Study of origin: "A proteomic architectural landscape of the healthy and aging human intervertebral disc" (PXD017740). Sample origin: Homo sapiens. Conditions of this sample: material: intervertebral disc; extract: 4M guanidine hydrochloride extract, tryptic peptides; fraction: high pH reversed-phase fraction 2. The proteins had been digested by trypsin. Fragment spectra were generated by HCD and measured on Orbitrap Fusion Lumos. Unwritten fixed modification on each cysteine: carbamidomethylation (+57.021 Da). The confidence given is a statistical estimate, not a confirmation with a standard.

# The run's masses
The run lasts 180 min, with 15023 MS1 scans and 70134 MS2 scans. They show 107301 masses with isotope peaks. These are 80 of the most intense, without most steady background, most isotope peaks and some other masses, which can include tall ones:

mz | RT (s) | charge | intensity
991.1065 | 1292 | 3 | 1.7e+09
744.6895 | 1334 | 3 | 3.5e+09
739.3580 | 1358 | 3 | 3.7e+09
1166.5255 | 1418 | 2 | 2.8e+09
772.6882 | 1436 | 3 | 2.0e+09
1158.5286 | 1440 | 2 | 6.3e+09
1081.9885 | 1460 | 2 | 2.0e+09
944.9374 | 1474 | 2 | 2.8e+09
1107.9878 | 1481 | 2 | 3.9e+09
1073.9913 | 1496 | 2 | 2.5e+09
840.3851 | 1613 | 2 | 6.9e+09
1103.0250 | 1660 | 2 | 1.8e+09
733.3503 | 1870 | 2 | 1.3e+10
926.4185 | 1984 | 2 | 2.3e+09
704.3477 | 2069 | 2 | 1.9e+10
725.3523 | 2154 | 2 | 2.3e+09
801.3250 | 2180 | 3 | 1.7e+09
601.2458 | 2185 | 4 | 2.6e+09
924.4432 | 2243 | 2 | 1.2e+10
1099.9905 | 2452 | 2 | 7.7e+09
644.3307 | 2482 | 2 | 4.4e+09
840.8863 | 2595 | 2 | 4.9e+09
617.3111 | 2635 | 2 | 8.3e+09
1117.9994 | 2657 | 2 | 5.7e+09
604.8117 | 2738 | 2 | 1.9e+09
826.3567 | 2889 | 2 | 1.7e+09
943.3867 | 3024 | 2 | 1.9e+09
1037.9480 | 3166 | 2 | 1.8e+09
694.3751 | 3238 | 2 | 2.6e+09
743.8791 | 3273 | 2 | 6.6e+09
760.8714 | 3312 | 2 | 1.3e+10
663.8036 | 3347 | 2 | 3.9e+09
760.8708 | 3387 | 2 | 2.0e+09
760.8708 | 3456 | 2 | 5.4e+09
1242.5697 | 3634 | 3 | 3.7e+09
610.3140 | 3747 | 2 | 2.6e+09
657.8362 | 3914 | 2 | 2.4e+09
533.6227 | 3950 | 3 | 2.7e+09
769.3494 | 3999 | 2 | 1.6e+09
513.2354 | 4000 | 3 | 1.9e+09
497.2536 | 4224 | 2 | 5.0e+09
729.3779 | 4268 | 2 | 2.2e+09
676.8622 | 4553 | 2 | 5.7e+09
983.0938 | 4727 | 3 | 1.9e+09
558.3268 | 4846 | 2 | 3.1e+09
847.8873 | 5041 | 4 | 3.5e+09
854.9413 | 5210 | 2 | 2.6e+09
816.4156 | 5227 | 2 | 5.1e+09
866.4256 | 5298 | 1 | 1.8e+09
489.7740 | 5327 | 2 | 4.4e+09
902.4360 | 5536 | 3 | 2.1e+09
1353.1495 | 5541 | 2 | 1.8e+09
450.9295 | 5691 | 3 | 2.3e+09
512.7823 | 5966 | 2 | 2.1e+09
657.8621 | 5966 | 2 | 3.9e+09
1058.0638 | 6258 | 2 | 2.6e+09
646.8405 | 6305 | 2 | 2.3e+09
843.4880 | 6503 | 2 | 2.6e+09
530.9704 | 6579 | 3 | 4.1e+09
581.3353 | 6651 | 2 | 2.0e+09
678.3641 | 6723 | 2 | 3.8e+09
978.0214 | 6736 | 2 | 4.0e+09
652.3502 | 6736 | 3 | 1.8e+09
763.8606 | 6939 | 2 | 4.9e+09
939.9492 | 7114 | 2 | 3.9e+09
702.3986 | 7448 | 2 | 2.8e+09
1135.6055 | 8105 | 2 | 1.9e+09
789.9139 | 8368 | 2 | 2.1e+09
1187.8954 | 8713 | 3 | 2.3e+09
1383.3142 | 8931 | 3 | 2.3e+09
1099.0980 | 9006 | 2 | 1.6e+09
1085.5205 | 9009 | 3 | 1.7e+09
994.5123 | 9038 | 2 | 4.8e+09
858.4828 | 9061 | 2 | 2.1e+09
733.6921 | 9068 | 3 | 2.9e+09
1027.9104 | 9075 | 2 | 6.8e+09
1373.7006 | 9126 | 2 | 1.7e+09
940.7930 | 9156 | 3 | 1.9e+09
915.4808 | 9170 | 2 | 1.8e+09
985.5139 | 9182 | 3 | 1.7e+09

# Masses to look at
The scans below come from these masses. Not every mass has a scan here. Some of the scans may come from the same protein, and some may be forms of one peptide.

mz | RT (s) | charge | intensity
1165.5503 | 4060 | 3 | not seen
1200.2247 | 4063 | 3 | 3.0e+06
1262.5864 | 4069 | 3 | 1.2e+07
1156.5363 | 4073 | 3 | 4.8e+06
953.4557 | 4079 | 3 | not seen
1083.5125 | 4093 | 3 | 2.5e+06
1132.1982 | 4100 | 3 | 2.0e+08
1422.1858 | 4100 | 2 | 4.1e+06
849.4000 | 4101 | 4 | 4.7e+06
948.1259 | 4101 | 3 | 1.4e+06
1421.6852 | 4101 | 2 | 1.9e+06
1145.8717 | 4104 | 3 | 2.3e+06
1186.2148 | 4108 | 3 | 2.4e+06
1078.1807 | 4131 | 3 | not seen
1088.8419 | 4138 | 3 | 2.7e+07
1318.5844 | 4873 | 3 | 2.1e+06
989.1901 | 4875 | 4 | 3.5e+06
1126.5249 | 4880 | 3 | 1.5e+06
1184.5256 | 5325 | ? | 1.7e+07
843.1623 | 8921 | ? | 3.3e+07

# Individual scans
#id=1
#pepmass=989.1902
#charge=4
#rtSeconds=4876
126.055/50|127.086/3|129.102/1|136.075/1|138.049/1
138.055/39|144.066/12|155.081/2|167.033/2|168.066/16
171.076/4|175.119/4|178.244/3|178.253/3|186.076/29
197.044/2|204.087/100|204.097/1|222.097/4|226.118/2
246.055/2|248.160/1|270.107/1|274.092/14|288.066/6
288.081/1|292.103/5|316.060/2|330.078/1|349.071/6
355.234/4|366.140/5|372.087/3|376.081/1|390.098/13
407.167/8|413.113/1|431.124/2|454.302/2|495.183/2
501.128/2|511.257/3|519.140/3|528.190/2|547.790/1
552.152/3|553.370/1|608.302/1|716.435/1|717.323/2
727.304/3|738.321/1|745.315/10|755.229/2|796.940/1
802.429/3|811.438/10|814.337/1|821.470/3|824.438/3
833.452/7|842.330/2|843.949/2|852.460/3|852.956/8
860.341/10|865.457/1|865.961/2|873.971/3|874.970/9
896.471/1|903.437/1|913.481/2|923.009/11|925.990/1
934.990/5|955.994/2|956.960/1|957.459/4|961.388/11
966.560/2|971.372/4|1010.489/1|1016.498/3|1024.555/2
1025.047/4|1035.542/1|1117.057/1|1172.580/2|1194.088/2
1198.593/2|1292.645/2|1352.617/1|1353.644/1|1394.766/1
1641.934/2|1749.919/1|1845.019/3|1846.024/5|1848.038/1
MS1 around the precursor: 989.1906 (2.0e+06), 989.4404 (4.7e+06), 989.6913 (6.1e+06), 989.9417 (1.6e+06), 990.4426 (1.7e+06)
Likeliest peptide: LLQVVYLHSNNITK, glycosylated (about 2312 Da of glycan, composition uncertain) [very likely, 90%]
Source protein: Biglycan (BGN, P21810)
Ions assigned:
- 204.087: HexNAc oxonium
- 138.055: HexNAc fragment oxonium
- 186.076: HexNAc-H2O oxonium
- 168.066: HexNAc-2H2O oxonium
- 144.066: HexNAc fragment oxonium
- 923.009: Y1^2+
- 1846.024: Y1 isotope
- 366.140: HexHexNAc oxonium
- 355.234: b(3)
- 1845.019: Y1
- 821.470: Y0^2+
- 454.302: b(4)
- 528.190: Hex2HexNAc oxonium
- 1024.555: Y2^2+
- 1641.934: Y0
- 716.435: b(6)
- 553.370: b(5)
- 248.160: y(2)
- 136.075: Imm-Y
- 129.102: y(1)-H2O
- 1394.766: b(12)

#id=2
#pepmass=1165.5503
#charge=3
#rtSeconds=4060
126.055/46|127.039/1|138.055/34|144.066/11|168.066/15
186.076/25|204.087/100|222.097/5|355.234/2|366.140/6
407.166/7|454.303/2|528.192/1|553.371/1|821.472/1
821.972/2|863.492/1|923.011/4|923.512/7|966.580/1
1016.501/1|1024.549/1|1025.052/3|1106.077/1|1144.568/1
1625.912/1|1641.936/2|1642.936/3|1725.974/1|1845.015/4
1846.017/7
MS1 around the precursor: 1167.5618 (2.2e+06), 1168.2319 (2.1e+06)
Likeliest peptide: LLQVVYLHSNNITK plus an N-glycan near 1851 Da; its composition is open, taking the precursor as the M+2 isotope peak [very likely, 90%]
Source protein: Biglycan (BGN, P21810)
Ions assigned:
- 204.087: HexNAc oxonium
- 138.055: HexNAc fragment oxonium
- 186.076: HexNAc-H2O oxonium
- 168.066: HexNAc-2H2O oxonium
- 144.066: HexNAc fragment oxonium
- 1846.017: Y1 isotope
- 923.512: Y1^2+ isotope
- 366.140: HexHexNAc oxonium
- 923.011: Y1^2+
- 1845.015: Y1
- 1642.936: Y0 isotope
- 1641.936: Y0
- 355.234: b(3)
- 821.972: Y0^2+ isotope
- 454.303: b(4)
- 966.580: b(8)
- 528.192: Hex2HexNAc oxonium
- 1024.549: Y2^2+
- 821.472: Y0^2+
- 553.371: b(5)

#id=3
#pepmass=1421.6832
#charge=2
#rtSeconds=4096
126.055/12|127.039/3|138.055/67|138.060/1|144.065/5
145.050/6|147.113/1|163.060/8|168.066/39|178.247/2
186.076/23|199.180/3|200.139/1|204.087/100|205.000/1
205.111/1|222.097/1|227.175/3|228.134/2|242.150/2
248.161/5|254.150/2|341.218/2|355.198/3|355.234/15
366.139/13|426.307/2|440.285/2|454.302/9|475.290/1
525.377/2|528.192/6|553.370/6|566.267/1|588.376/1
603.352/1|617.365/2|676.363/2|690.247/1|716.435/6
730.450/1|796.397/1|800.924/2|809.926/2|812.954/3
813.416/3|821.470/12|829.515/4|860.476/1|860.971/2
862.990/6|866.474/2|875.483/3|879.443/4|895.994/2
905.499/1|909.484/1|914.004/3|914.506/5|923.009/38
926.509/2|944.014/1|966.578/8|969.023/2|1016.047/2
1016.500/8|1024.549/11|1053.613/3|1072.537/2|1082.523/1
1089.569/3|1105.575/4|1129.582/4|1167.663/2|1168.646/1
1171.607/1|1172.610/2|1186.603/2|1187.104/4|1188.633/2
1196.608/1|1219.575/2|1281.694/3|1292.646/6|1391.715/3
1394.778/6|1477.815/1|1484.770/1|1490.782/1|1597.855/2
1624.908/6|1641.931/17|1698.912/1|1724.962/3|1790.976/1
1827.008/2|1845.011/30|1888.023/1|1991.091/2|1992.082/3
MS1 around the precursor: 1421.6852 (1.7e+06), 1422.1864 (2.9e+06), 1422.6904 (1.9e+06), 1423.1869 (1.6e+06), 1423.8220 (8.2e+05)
Likeliest peptide: LLQVVYLHSNN(+1200.43)ITK [very likely, 90%]
Source protein: Biglycan (BGN, P21810)
Ions assigned:
- 204.087: HexNAc oxonium
- 138.055: HexNAc fragment oxonium
- 168.066: HexNAc-2H2O oxonium
- 923.009: Y1^2+
- 1845.011: Y1
- 186.076: HexNAc-H2O oxonium
- 1641.931: Y0
- 355.234: b(3)
- 366.139: HexHexNAc oxonium
- 821.470: Y0^2+
- 1024.549: Y2^2+
- 454.302: b(4)
- 966.578: b(8)
- 1394.778: b(12)
- 528.192: Hex2HexNAc oxonium
- 716.435: b(6)
- 553.370: b(5)
- 248.161: y(2)
- 144.065: HexNAc fragment oxonium
- 1187.104: Y4^2+ isotope
- 1105.575: Y3^2+
- 829.515: b(7)
- 1281.694: b(11)
- 1089.569: y(9)
- 813.416: y(7)
- 1053.613: b(9)
- 199.180: a(2)
- 227.175: b(2)
- 525.377: a(5)
- 1188.633: y(10)
- 926.509: y(8)
- 440.285: internal LQVV
- 676.363: y(6)
- 242.150: internal LQ
- 426.307: a(4)
- 228.134: internal QV
- 341.218: internal LQV
- 1186.603: Y4^2+
- 1072.537: y(9)-NH3
- 1167.663: b(10)
- 475.290: y(4)
- 1171.607: y(10)-NH3
- 796.397: y(7)-NH3
- 200.139: internal QV-CO
- 909.484: y(8)-NH3
- 147.113: y(1)
- 1477.815: b(13)-H2O

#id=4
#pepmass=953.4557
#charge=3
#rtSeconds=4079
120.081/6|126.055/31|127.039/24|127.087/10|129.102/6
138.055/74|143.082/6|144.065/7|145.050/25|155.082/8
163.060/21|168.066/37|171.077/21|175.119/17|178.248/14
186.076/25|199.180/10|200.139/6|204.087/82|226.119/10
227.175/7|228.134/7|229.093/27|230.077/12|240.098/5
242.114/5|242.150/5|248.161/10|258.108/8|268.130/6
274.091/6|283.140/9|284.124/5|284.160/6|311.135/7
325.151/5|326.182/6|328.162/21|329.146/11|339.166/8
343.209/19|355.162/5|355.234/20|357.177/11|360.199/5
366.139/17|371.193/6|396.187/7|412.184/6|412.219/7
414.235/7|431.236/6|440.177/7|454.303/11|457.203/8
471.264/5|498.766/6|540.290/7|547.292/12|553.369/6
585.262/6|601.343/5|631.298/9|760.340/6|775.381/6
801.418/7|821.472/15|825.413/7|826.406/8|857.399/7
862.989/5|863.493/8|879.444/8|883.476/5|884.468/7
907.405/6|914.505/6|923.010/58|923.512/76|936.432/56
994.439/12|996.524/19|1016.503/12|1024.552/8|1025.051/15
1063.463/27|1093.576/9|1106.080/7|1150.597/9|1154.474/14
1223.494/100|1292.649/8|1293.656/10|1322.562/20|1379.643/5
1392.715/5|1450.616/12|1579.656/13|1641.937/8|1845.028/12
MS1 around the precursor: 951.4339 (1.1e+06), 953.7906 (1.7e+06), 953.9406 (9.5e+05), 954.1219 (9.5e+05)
Likeliest peptide: LLQVVYLHSNN(+1216.42)ITK [very likely, 90%]
Source protein: Biglycan (BGN, P21810)
Ions assigned:
- 204.087: HexNAc oxonium
- 923.512: Y1^2+ isotope
- 138.055: HexNAc fragment oxonium
- 923.010: Y1^2+
- 168.066: HexNAc-2H2O oxonium
- 186.076: HexNAc-H2O oxonium
- 355.234: b(3)
- 366.139: HexHexNAc oxonium
- 1025.051: Y2^2+ isotope
- 821.472: Y0^2+
- 1845.028: Y1
- 454.303: b(4)
- 199.180: a(2)
- 248.161: y(2)
- 1024.552: Y2^2+
- 1641.937: Y0
- 227.175: b(2)
- 144.065: HexNAc fragment oxonium
- 129.102: y(1)-H2O
- 553.369: b(5)

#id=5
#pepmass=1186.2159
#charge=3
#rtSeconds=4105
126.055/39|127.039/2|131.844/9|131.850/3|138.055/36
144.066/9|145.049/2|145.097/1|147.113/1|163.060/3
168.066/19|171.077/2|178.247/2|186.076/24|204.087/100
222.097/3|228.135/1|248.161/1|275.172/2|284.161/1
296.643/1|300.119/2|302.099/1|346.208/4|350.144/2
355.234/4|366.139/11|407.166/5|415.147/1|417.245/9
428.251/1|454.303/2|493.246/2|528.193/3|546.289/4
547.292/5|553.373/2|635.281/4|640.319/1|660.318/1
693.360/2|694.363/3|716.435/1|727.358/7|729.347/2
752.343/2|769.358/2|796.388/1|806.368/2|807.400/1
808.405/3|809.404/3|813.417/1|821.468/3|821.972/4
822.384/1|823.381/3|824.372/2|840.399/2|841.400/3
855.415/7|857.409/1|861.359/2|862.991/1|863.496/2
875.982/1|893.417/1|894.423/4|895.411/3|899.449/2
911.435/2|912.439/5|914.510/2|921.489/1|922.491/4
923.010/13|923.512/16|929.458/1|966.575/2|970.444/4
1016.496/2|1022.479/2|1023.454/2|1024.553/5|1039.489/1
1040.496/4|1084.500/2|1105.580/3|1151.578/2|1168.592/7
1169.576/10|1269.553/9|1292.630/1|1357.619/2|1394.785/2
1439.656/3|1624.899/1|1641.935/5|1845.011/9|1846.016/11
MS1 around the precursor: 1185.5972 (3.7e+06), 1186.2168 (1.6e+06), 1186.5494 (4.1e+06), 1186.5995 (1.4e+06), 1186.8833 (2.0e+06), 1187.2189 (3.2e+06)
Likeliest peptide: LLQVVYLHSNNITK carrying about 1915 Da of N-glycan of unsettled composition [very likely, 90%]
Source protein: Biglycan (BGN, P21810)
Ions assigned:
- 204.087: HexNAc oxonium
- 138.055: HexNAc fragment oxonium
- 186.076: HexNAc-H2O oxonium
- 168.066: HexNAc-2H2O oxonium
- 923.512: Y1^2+ isotope
- 923.010: Y1^2+
- 1846.016: Y1 isotope
- 366.139: HexHexNAc oxonium
- 144.066: HexNAc fragment oxonium
- 1845.011: Y1
- 1024.553: Y2^2+
- 1641.935: Y0
- 355.234: b(3)
- 821.972: Y0^2+ isotope
- 821.468: Y0^2+
- 528.193: Hex2HexNAc oxonium
- 1105.580: Y3^2+
- 454.303: b(4)
- 966.575: b(8)
- 553.373: b(5)
- 1394.785: b(12)
- 248.161: y(2)
- 796.388: y(7)-NH3
- 813.417: y(7)
- 716.435: b(6)
- 147.113: y(1)
- 228.135: internal QV

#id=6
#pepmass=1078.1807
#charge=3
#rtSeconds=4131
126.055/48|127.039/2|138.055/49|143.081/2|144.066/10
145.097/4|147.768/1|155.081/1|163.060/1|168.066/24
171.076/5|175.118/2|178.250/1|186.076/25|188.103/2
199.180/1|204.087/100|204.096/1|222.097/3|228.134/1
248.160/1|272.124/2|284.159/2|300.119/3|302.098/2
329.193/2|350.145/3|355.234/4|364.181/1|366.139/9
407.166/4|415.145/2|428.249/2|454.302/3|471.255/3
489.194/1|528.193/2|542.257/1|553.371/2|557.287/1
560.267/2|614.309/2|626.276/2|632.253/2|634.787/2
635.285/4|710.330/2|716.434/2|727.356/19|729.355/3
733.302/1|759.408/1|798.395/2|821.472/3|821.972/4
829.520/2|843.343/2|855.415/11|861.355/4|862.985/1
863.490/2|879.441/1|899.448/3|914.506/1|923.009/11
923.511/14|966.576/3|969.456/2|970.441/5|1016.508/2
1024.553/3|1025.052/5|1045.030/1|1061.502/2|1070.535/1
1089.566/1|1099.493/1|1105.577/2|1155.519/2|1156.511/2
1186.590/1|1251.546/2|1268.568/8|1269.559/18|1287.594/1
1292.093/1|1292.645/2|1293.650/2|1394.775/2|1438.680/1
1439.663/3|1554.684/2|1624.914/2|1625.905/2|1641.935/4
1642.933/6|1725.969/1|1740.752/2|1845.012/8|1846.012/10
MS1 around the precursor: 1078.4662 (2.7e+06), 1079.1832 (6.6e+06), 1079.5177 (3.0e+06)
Likeliest peptide: LLQVVYLHSNNITK plus an N-glycan near 1591 Da; its composition is open [very likely, 90%]
Source protein: Biglycan (BGN, P21810)
Ions assigned:
- 204.087: HexNAc oxonium
- 138.055: HexNAc fragment oxonium
- 186.076: HexNAc-H2O oxonium
- 168.066: HexNAc-2H2O oxonium
- 923.511: Y1^2+ isotope
- 923.009: Y1^2+
- 1846.012: Y1 isotope
- 144.066: HexNAc fragment oxonium
- 366.139: HexHexNAc oxonium
- 1845.012: Y1
- 1642.933: Y0 isotope
- 1025.052: Y2^2+ isotope
- 1641.935: Y0
- 821.972: Y0^2+ isotope
- 355.234: b(3)
- 454.302: b(4)
- 1024.553: Y2^2+
- 821.472: Y0^2+
- 966.576: b(8)
- 528.193: Hex2HexNAc oxonium
- 1394.775: b(12)
- 716.434: b(6)
- 1105.577: Y3^2+
- 829.520: b(7)
- 553.371: b(5)
- 248.160: y(2)
- 1089.566: y(9)
- 1186.590: Y4^2+
- 199.180: a(2)
- 228.134: internal QV

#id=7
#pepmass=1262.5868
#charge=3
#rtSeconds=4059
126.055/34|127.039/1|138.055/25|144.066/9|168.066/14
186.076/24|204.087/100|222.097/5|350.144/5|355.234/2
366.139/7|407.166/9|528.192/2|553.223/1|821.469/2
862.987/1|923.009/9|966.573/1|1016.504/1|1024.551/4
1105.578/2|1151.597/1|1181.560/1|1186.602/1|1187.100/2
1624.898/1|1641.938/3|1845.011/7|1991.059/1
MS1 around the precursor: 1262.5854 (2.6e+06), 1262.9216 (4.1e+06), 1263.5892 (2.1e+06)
Likeliest peptide: none found

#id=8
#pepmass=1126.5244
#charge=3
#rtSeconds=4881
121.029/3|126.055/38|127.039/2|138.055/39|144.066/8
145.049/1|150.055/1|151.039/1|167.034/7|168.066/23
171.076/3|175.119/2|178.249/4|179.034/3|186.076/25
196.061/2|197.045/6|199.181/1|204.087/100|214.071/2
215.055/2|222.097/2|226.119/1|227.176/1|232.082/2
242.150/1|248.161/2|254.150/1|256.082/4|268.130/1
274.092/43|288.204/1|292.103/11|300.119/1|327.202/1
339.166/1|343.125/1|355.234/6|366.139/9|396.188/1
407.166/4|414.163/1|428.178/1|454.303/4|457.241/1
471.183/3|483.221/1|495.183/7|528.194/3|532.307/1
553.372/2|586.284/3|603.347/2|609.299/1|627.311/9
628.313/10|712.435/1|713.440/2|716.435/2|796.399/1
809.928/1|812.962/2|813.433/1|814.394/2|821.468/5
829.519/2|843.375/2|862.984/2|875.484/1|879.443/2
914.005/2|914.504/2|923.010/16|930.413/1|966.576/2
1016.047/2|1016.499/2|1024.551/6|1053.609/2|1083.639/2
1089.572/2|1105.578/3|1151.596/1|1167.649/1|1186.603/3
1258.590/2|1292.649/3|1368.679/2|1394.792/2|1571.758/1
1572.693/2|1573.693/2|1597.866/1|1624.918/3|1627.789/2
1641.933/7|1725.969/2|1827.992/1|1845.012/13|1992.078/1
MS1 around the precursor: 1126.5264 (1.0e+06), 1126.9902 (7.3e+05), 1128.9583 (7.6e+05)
Likeliest peptide: LLQVVYLHSNNITK plus an N-glycan near 1736 Da; its composition is open [very likely, 90%]
Source protein: Biglycan (BGN, P21810)
Ions assigned:
- 204.087: HexNAc oxonium
- 274.092: NeuAc-H2O oxonium
- 138.055: HexNAc fragment oxonium
- 186.076: HexNAc-H2O oxonium
- 168.066: HexNAc-2H2O oxonium
- 923.010: Y1^2+
- 1845.012: Y1
- 292.103: NeuAc oxonium
- 366.139: HexHexNAc oxonium
- 144.066: HexNAc fragment oxonium
- 1641.933: Y0
- 355.234: b(3)
- 1024.551: Y2^2+
- 821.468: Y0^2+
- 454.303: b(4)
- 1105.578: Y3^2+
- 528.194: Hex2HexNAc oxonium
- 1186.603: Y4^2+
- 966.576: b(8)
- 716.435: b(6)
- 1394.792: b(12)
- 248.161: y(2)
- 1053.609: b(9)
- 553.372: b(5)
- 829.519: b(7)
- 1089.572: y(9)
- 242.150: internal LQ
- 199.181: a(2)
- 796.399: y(7)-NH3
- 327.202: internal QVV
- 227.176: b(2)
- 1167.649: b(10)

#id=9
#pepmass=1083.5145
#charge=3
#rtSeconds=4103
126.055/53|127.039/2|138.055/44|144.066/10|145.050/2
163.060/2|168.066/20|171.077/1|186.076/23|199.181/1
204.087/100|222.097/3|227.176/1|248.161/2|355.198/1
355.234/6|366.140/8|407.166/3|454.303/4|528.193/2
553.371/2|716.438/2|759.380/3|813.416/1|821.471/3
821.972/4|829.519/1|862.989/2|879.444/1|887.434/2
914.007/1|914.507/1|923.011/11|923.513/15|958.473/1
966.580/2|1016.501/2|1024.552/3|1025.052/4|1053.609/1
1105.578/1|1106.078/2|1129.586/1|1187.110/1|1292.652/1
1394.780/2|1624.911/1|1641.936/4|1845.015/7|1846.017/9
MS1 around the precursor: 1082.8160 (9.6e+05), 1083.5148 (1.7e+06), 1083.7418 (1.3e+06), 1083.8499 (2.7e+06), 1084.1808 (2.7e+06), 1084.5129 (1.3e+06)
Likeliest peptide: LLQVVYLHSNNITK with an N-glycan of about 1607 Da, composition not settled [very likely, 90%]
Source protein: Biglycan (BGN, P21810)
Ions assigned:
- 204.087: HexNAc oxonium
- 138.055: HexNAc fragment oxonium
- 186.076: HexNAc-H2O oxonium
- 168.066: HexNAc-2H2O oxonium
- 923.513: Y1^2+ isotope
- 923.011: Y1^2+
- 144.066: HexNAc fragment oxonium
- 1846.017: Y1 isotope
- 366.140: HexHexNAc oxonium
- 1845.015: Y1
- 355.234: b(3)
- 1641.936: Y0
- 1025.052: Y2^2+ isotope
- 821.972: Y0^2+ isotope
- 454.303: b(4)
- 821.471: Y0^2+
- 1024.552: Y2^2+
- 966.580: b(8)
- 1106.078: Y3^2+ isotope
- 553.371: b(5)
- 716.438: b(6)
- 528.193: Hex2HexNAc oxonium
- 248.161: y(2)
- 1394.780: b(12)
- 1105.578: Y3^2+
- 829.519: b(7)
- 813.416: y(7)
- 199.181: a(2)
- 227.176: b(2)
- 1053.609: b(9)

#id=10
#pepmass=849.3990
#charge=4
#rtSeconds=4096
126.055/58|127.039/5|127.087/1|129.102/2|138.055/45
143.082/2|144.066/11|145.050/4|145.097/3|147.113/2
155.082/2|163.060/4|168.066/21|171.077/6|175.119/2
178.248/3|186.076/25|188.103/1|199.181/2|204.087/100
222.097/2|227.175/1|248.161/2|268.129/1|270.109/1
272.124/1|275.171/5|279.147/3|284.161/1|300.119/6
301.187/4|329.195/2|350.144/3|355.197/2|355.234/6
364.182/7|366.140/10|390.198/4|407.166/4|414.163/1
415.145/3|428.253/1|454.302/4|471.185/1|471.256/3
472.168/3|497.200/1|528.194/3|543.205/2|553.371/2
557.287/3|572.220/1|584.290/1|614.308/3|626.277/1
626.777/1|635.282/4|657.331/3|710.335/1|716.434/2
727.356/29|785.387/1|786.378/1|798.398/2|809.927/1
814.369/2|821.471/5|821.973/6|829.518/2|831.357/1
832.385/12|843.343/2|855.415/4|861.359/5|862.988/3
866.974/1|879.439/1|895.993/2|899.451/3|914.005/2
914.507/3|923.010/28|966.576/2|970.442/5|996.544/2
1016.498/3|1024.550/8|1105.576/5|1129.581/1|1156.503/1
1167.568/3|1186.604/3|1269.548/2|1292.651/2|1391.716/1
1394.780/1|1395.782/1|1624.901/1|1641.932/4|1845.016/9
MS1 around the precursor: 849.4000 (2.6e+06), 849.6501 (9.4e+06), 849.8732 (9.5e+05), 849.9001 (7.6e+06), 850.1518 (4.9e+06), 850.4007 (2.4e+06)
Likeliest peptide: LLQVVYLHSNNITK with an N-glycan of about 1753 Da, composition not settled [very likely, 90%]
Source protein: Biglycan (BGN, P21810)
Ions assigned:
- 204.087: HexNAc oxonium
- 138.055: HexNAc fragment oxonium
- 923.010: Y1^2+
- 186.076: HexNAc-H2O oxonium
- 168.066: HexNAc-2H2O oxonium
- 144.066: HexNAc fragment oxonium
- 366.140: HexHexNAc oxonium
- 1845.016: Y1
- 1024.550: Y2^2+
- 821.973: Y0^2+ isotope
- 355.234: b(3)
- 821.471: Y0^2+
- 1105.576: Y3^2+
- 454.302: b(4)
- 1641.932: Y0
- 1186.604: Y4^2+
- 528.194: Hex2HexNAc oxonium
- 199.181: a(2)
- 248.161: y(2)
- 966.576: b(8)
- 716.434: b(6)
- 553.371: b(5)
- 829.518: b(7)
- 129.102: y(1)-H2O
- 147.113: y(1)
- 1395.782: b(12) isotope
- 227.175: b(2)
- 1394.780: b(12)

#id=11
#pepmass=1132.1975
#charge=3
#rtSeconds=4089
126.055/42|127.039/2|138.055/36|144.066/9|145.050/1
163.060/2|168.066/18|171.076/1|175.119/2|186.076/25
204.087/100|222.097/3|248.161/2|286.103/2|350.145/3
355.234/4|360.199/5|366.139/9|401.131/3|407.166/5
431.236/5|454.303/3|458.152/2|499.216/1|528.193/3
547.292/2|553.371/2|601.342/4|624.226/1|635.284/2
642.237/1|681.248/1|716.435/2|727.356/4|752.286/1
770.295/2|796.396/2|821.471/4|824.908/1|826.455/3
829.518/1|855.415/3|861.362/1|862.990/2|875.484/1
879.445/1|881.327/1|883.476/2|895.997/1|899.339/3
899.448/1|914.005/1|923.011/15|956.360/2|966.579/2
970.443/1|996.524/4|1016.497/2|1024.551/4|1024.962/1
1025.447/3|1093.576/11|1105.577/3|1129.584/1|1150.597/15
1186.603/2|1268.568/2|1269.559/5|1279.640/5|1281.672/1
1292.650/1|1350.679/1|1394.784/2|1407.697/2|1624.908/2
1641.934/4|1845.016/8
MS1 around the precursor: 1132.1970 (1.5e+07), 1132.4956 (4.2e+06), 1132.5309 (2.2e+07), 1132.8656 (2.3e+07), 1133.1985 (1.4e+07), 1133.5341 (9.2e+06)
Likeliest peptide: LLQVVYLHSNNITK, glycosylated (about 1753 Da of glycan, composition uncertain) [very likely, 90%]
Source protein: Biglycan (BGN, P21810)
Ions assigned:
- 204.087: HexNAc oxonium
- 138.055: HexNAc fragment oxonium
- 186.076: HexNAc-H2O oxonium
- 168.066: HexNAc-2H2O oxonium
- 923.011: Y1^2+
- 366.139: HexHexNAc oxonium
- 144.066: HexNAc fragment oxonium
- 1845.016: Y1
- 1024.551: Y2^2+
- 355.234: b(3)
- 821.471: Y0^2+
- 1641.934: Y0
- 454.303: b(4)
- 528.193: Hex2HexNAc oxonium
- 1105.577: Y3^2+
- 553.371: b(5)
- 966.579: b(8)
- 716.435: b(6)
- 1186.603: Y4^2+
- 796.396: y(7)-NH3
- 248.161: y(2)
- 1394.784: b(12)
- 829.518: b(7)

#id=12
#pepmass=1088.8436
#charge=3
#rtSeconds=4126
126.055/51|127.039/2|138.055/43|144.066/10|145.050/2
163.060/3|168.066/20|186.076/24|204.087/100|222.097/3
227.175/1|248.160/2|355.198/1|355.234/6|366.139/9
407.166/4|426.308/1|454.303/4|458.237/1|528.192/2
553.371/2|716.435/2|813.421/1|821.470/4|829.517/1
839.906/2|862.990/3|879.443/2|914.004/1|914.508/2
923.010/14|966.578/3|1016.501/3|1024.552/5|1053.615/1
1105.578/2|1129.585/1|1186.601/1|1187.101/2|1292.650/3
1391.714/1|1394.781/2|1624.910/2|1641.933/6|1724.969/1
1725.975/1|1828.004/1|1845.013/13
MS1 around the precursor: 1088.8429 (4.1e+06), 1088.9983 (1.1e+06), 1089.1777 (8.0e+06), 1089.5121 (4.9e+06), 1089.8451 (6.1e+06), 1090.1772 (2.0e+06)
Likeliest peptide: LLQVVYLHSNN(+1622.58)ITK [very likely, 90%]
Source protein: Biglycan (BGN, P21810)
Ions assigned:
- 204.087: HexNAc oxonium
- 138.055: HexNAc fragment oxonium
- 186.076: HexNAc-H2O oxonium
- 168.066: HexNAc-2H2O oxonium
- 923.010: Y1^2+
- 1845.013: Y1
- 144.066: HexNAc fragment oxonium
- 366.139: HexHexNAc oxonium
- 1641.933: Y0
- 355.234: b(3)
- 1024.552: Y2^2+
- 454.303: b(4)
- 821.470: Y0^2+
- 966.578: b(8)
- 1394.781: b(12)
- 528.192: Hex2HexNAc oxonium
- 716.435: b(6)
- 1105.578: Y3^2+
- 248.160: y(2)
- 1187.101: Y4^2+ isotope
- 553.371: b(5)
- 829.517: b(7)
- 813.421: y(7)
- 1053.615: b(9)
- 227.175: b(2)
- 426.308: a(4)
- 1186.601: Y4^2+

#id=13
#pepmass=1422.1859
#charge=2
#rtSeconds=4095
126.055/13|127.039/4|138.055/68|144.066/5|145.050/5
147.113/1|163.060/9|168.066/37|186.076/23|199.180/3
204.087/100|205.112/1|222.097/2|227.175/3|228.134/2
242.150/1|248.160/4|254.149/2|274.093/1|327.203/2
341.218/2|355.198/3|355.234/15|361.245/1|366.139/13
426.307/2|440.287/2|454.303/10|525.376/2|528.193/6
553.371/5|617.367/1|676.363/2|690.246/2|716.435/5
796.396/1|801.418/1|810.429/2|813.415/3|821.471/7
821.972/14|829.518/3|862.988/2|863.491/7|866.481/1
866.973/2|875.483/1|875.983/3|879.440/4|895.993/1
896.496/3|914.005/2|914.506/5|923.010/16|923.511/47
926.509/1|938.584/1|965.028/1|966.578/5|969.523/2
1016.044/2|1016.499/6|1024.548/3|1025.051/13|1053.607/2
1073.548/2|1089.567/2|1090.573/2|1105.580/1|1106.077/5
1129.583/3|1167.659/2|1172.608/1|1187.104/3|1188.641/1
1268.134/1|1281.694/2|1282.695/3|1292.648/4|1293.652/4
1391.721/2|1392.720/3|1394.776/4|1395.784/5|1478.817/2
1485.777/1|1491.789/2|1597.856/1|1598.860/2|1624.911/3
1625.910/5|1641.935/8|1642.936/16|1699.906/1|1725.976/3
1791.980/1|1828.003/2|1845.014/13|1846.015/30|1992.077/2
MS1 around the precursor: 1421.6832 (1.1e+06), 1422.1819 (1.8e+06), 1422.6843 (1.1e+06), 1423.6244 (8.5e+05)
Likeliest peptide: LLQVVYLHSNNITK with an N-glycan of about 1200 Da, composition not settled, taking the precursor as the M+1 isotope peak [very likely, 90%]
Source protein: Biglycan (BGN, P21810)
Ions assigned:
- 204.087: HexNAc oxonium
- 138.055: HexNAc fragment oxonium
- 168.066: HexNAc-2H2O oxonium
- 186.076: HexNAc-H2O oxonium
- 923.010: Y1^2+
- 355.234: b(3)
- 366.139: HexHexNAc oxonium
- 1845.014: Y1
- 454.303: b(4)
- 1641.935: Y0
- 821.471: Y0^2+
- 528.193: Hex2HexNAc oxonium
- 553.371: b(5)
- 1395.784: b(12) isotope
- 966.578: b(8)
- 144.066: HexNAc fragment oxonium
- 716.435: b(6)
- 248.160: y(2)
- 1394.776: b(12)
- 1024.548: Y2^2+
- 199.180: a(2)
- 227.175: b(2)
- 829.518: b(7)
- 813.415: y(7)
- 1282.695: b(11) isotope
- 1053.607: b(9)
- 1090.573: y(9) isotope
- 440.287: internal LQVV
- 1089.567: y(9)
- 426.307: a(4)
- 1281.694: b(11)
- 341.218: internal LQV
- 228.134: internal QV
- 525.376: a(5)
- 327.203: internal QVV
- 676.363: y(6)
- 1167.659: b(10)
- 242.150: internal LQ
- 796.396: y(7)-NH3
- 938.584: a(8)
- 926.509: y(8)
- 1105.580: Y3^2+
- 1188.641: y(10)
- 361.245: y(3)
- 147.113: y(1)

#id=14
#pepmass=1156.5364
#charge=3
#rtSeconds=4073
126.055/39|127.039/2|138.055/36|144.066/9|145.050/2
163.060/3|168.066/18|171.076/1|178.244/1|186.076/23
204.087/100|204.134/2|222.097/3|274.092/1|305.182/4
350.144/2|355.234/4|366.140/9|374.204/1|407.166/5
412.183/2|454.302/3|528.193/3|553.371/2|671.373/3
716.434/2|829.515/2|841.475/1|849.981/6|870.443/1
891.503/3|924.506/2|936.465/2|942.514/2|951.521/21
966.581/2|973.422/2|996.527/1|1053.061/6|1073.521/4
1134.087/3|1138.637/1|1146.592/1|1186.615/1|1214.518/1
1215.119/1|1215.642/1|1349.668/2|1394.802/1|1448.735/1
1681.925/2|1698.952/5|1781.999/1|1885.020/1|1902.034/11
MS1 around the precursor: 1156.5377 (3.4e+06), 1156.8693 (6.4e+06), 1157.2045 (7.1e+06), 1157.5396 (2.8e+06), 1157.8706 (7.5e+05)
Likeliest peptide: unidentified

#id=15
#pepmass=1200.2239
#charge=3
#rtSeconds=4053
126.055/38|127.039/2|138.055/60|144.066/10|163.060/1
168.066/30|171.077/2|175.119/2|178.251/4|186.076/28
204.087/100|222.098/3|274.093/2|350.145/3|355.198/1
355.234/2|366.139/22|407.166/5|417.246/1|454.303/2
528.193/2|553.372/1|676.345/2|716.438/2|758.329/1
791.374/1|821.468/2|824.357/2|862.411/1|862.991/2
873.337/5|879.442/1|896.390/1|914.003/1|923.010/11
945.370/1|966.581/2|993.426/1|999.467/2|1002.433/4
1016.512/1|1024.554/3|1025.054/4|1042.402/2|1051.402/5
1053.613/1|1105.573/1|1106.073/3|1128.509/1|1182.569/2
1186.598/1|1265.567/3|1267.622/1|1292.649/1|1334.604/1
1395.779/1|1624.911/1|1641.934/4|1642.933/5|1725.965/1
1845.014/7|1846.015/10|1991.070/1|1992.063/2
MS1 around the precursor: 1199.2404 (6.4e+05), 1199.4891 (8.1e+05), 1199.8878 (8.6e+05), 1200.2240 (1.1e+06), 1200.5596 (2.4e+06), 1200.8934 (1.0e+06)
Likeliest peptide: LLQVVYLHSNNITK, glycosylated (about 1956 Da of glycan, composition uncertain), taking the precursor as the M+1 isotope peak [very likely, 90%]
Source protein: Biglycan (BGN, P21810)
Ions assigned:
- 204.087: HexNAc oxonium
- 138.055: HexNAc fragment oxonium
- 168.066: HexNAc-2H2O oxonium
- 186.076: HexNAc-H2O oxonium
- 366.139: HexHexNAc oxonium
- 923.010: Y1^2+
- 144.066: HexNAc fragment oxonium
- 1846.015: Y1 isotope
- 1845.014: Y1
- 1642.933: Y0 isotope
- 1025.054: Y2^2+ isotope
- 1641.934: Y0
- 1024.554: Y2^2+
- 1106.073: Y3^2+ isotope
- 355.234: b(3)
- 821.468: Y0^2+
- 716.438: b(6)
- 528.193: Hex2HexNAc oxonium
- 454.303: b(4)
- 1992.063: Y1+Fuc isotope
- 966.581: b(8)
- 1105.573: Y3^2+
- 553.372: b(5)
- 1186.598: Y4^2+
- 1991.070: Y1+Fuc
- 1053.613: b(9)
- 1267.622: Y5^2+

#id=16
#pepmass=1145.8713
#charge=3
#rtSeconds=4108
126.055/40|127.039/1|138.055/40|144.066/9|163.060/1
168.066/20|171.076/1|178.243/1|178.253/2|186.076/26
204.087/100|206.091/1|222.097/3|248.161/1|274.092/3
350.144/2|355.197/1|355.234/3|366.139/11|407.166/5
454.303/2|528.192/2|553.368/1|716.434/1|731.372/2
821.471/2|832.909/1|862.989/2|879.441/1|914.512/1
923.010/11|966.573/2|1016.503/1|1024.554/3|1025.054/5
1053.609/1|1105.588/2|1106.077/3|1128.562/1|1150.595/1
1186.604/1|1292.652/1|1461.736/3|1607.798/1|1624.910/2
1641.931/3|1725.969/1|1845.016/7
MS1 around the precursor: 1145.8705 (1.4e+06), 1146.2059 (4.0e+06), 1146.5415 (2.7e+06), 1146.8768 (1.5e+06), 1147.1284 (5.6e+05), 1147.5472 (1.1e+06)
Likeliest peptide: LLQVVYLHSNNITK plus an N-glycan near 1794 Da; its composition is open [very likely, 90%]
Source protein: Biglycan (BGN, P21810)
Ions assigned:
- 204.087: HexNAc oxonium
- 138.055: HexNAc fragment oxonium
- 186.076: HexNAc-H2O oxonium
- 168.066: HexNAc-2H2O oxonium
- 923.010: Y1^2+
- 366.139: HexHexNAc oxonium
- 144.066: HexNAc fragment oxonium
- 1845.016: Y1
- 1025.054: Y2^2+ isotope
- 1641.931: Y0
- 1024.554: Y2^2+
- 355.234: b(3)
- 821.471: Y0^2+
- 454.303: b(4)
- 528.192: Hex2HexNAc oxonium
- 966.573: b(8)
- 716.434: b(6)
- 553.368: b(5)
- 1186.604: Y4^2+
- 1053.609: b(9)
- 248.161: y(2)

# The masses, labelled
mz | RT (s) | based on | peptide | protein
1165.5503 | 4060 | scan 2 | LLQVVYLHSNNITK carrying about 1851 Da of N-glycan of unsettled composition, taking the precursor as the M+2 isotope peak | BGN
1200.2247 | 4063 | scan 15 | LLQVVYLHSNNITK, glycosylated (about 1956 Da of glycan, composition uncertain), taking the precursor as the M+1 isotope peak | BGN
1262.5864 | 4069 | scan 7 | unlabelled | -
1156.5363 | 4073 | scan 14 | unlabelled | -
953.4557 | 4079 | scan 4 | LLQVVYLHSNN(+1216.42)ITK | BGN
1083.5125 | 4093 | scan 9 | LLQVVYLHSNNITK with an N-glycan of about 1607 Da, composition not settled | BGN
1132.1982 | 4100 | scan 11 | LLQVVYLHSNNITK with an N-glycan of about 1753 Da, composition not settled | BGN
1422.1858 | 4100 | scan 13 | LLQVVYLHSNNITK carrying about 1200 Da of N-glycan of unsettled composition, taking the precursor as the M+1 isotope peak | BGN
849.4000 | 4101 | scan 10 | LLQVVYLHSNNITK carrying about 1753 Da of N-glycan of unsettled composition | BGN
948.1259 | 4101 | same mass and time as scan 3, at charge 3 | LLQVVYLHSNN(+1200.43)ITK | BGN
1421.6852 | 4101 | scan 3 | LLQVVYLHSNN(+1200.43)ITK | BGN
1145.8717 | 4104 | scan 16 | LLQVVYLHSNNITK carrying about 1794 Da of N-glycan of unsettled composition | BGN
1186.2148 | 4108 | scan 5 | LLQVVYLHSNNITK, glycosylated (about 1915 Da of glycan, composition uncertain) | BGN
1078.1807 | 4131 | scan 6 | LLQVVYLHSNNITK plus an N-glycan near 1591 Da; its composition is open | BGN
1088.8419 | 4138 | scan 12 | LLQVVYLHSNN(+1622.58)ITK | BGN
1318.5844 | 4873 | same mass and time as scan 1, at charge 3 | LLQVVYLHSNNITK carrying about 2312 Da of N-glycan of unsettled composition | BGN
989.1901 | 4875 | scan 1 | LLQVVYLHSNNITK with an N-glycan of about 2312 Da, composition not settled | BGN
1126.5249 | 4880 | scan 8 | LLQVVYLHSNNITK plus an N-glycan near 1736 Da; its composition is open | BGN
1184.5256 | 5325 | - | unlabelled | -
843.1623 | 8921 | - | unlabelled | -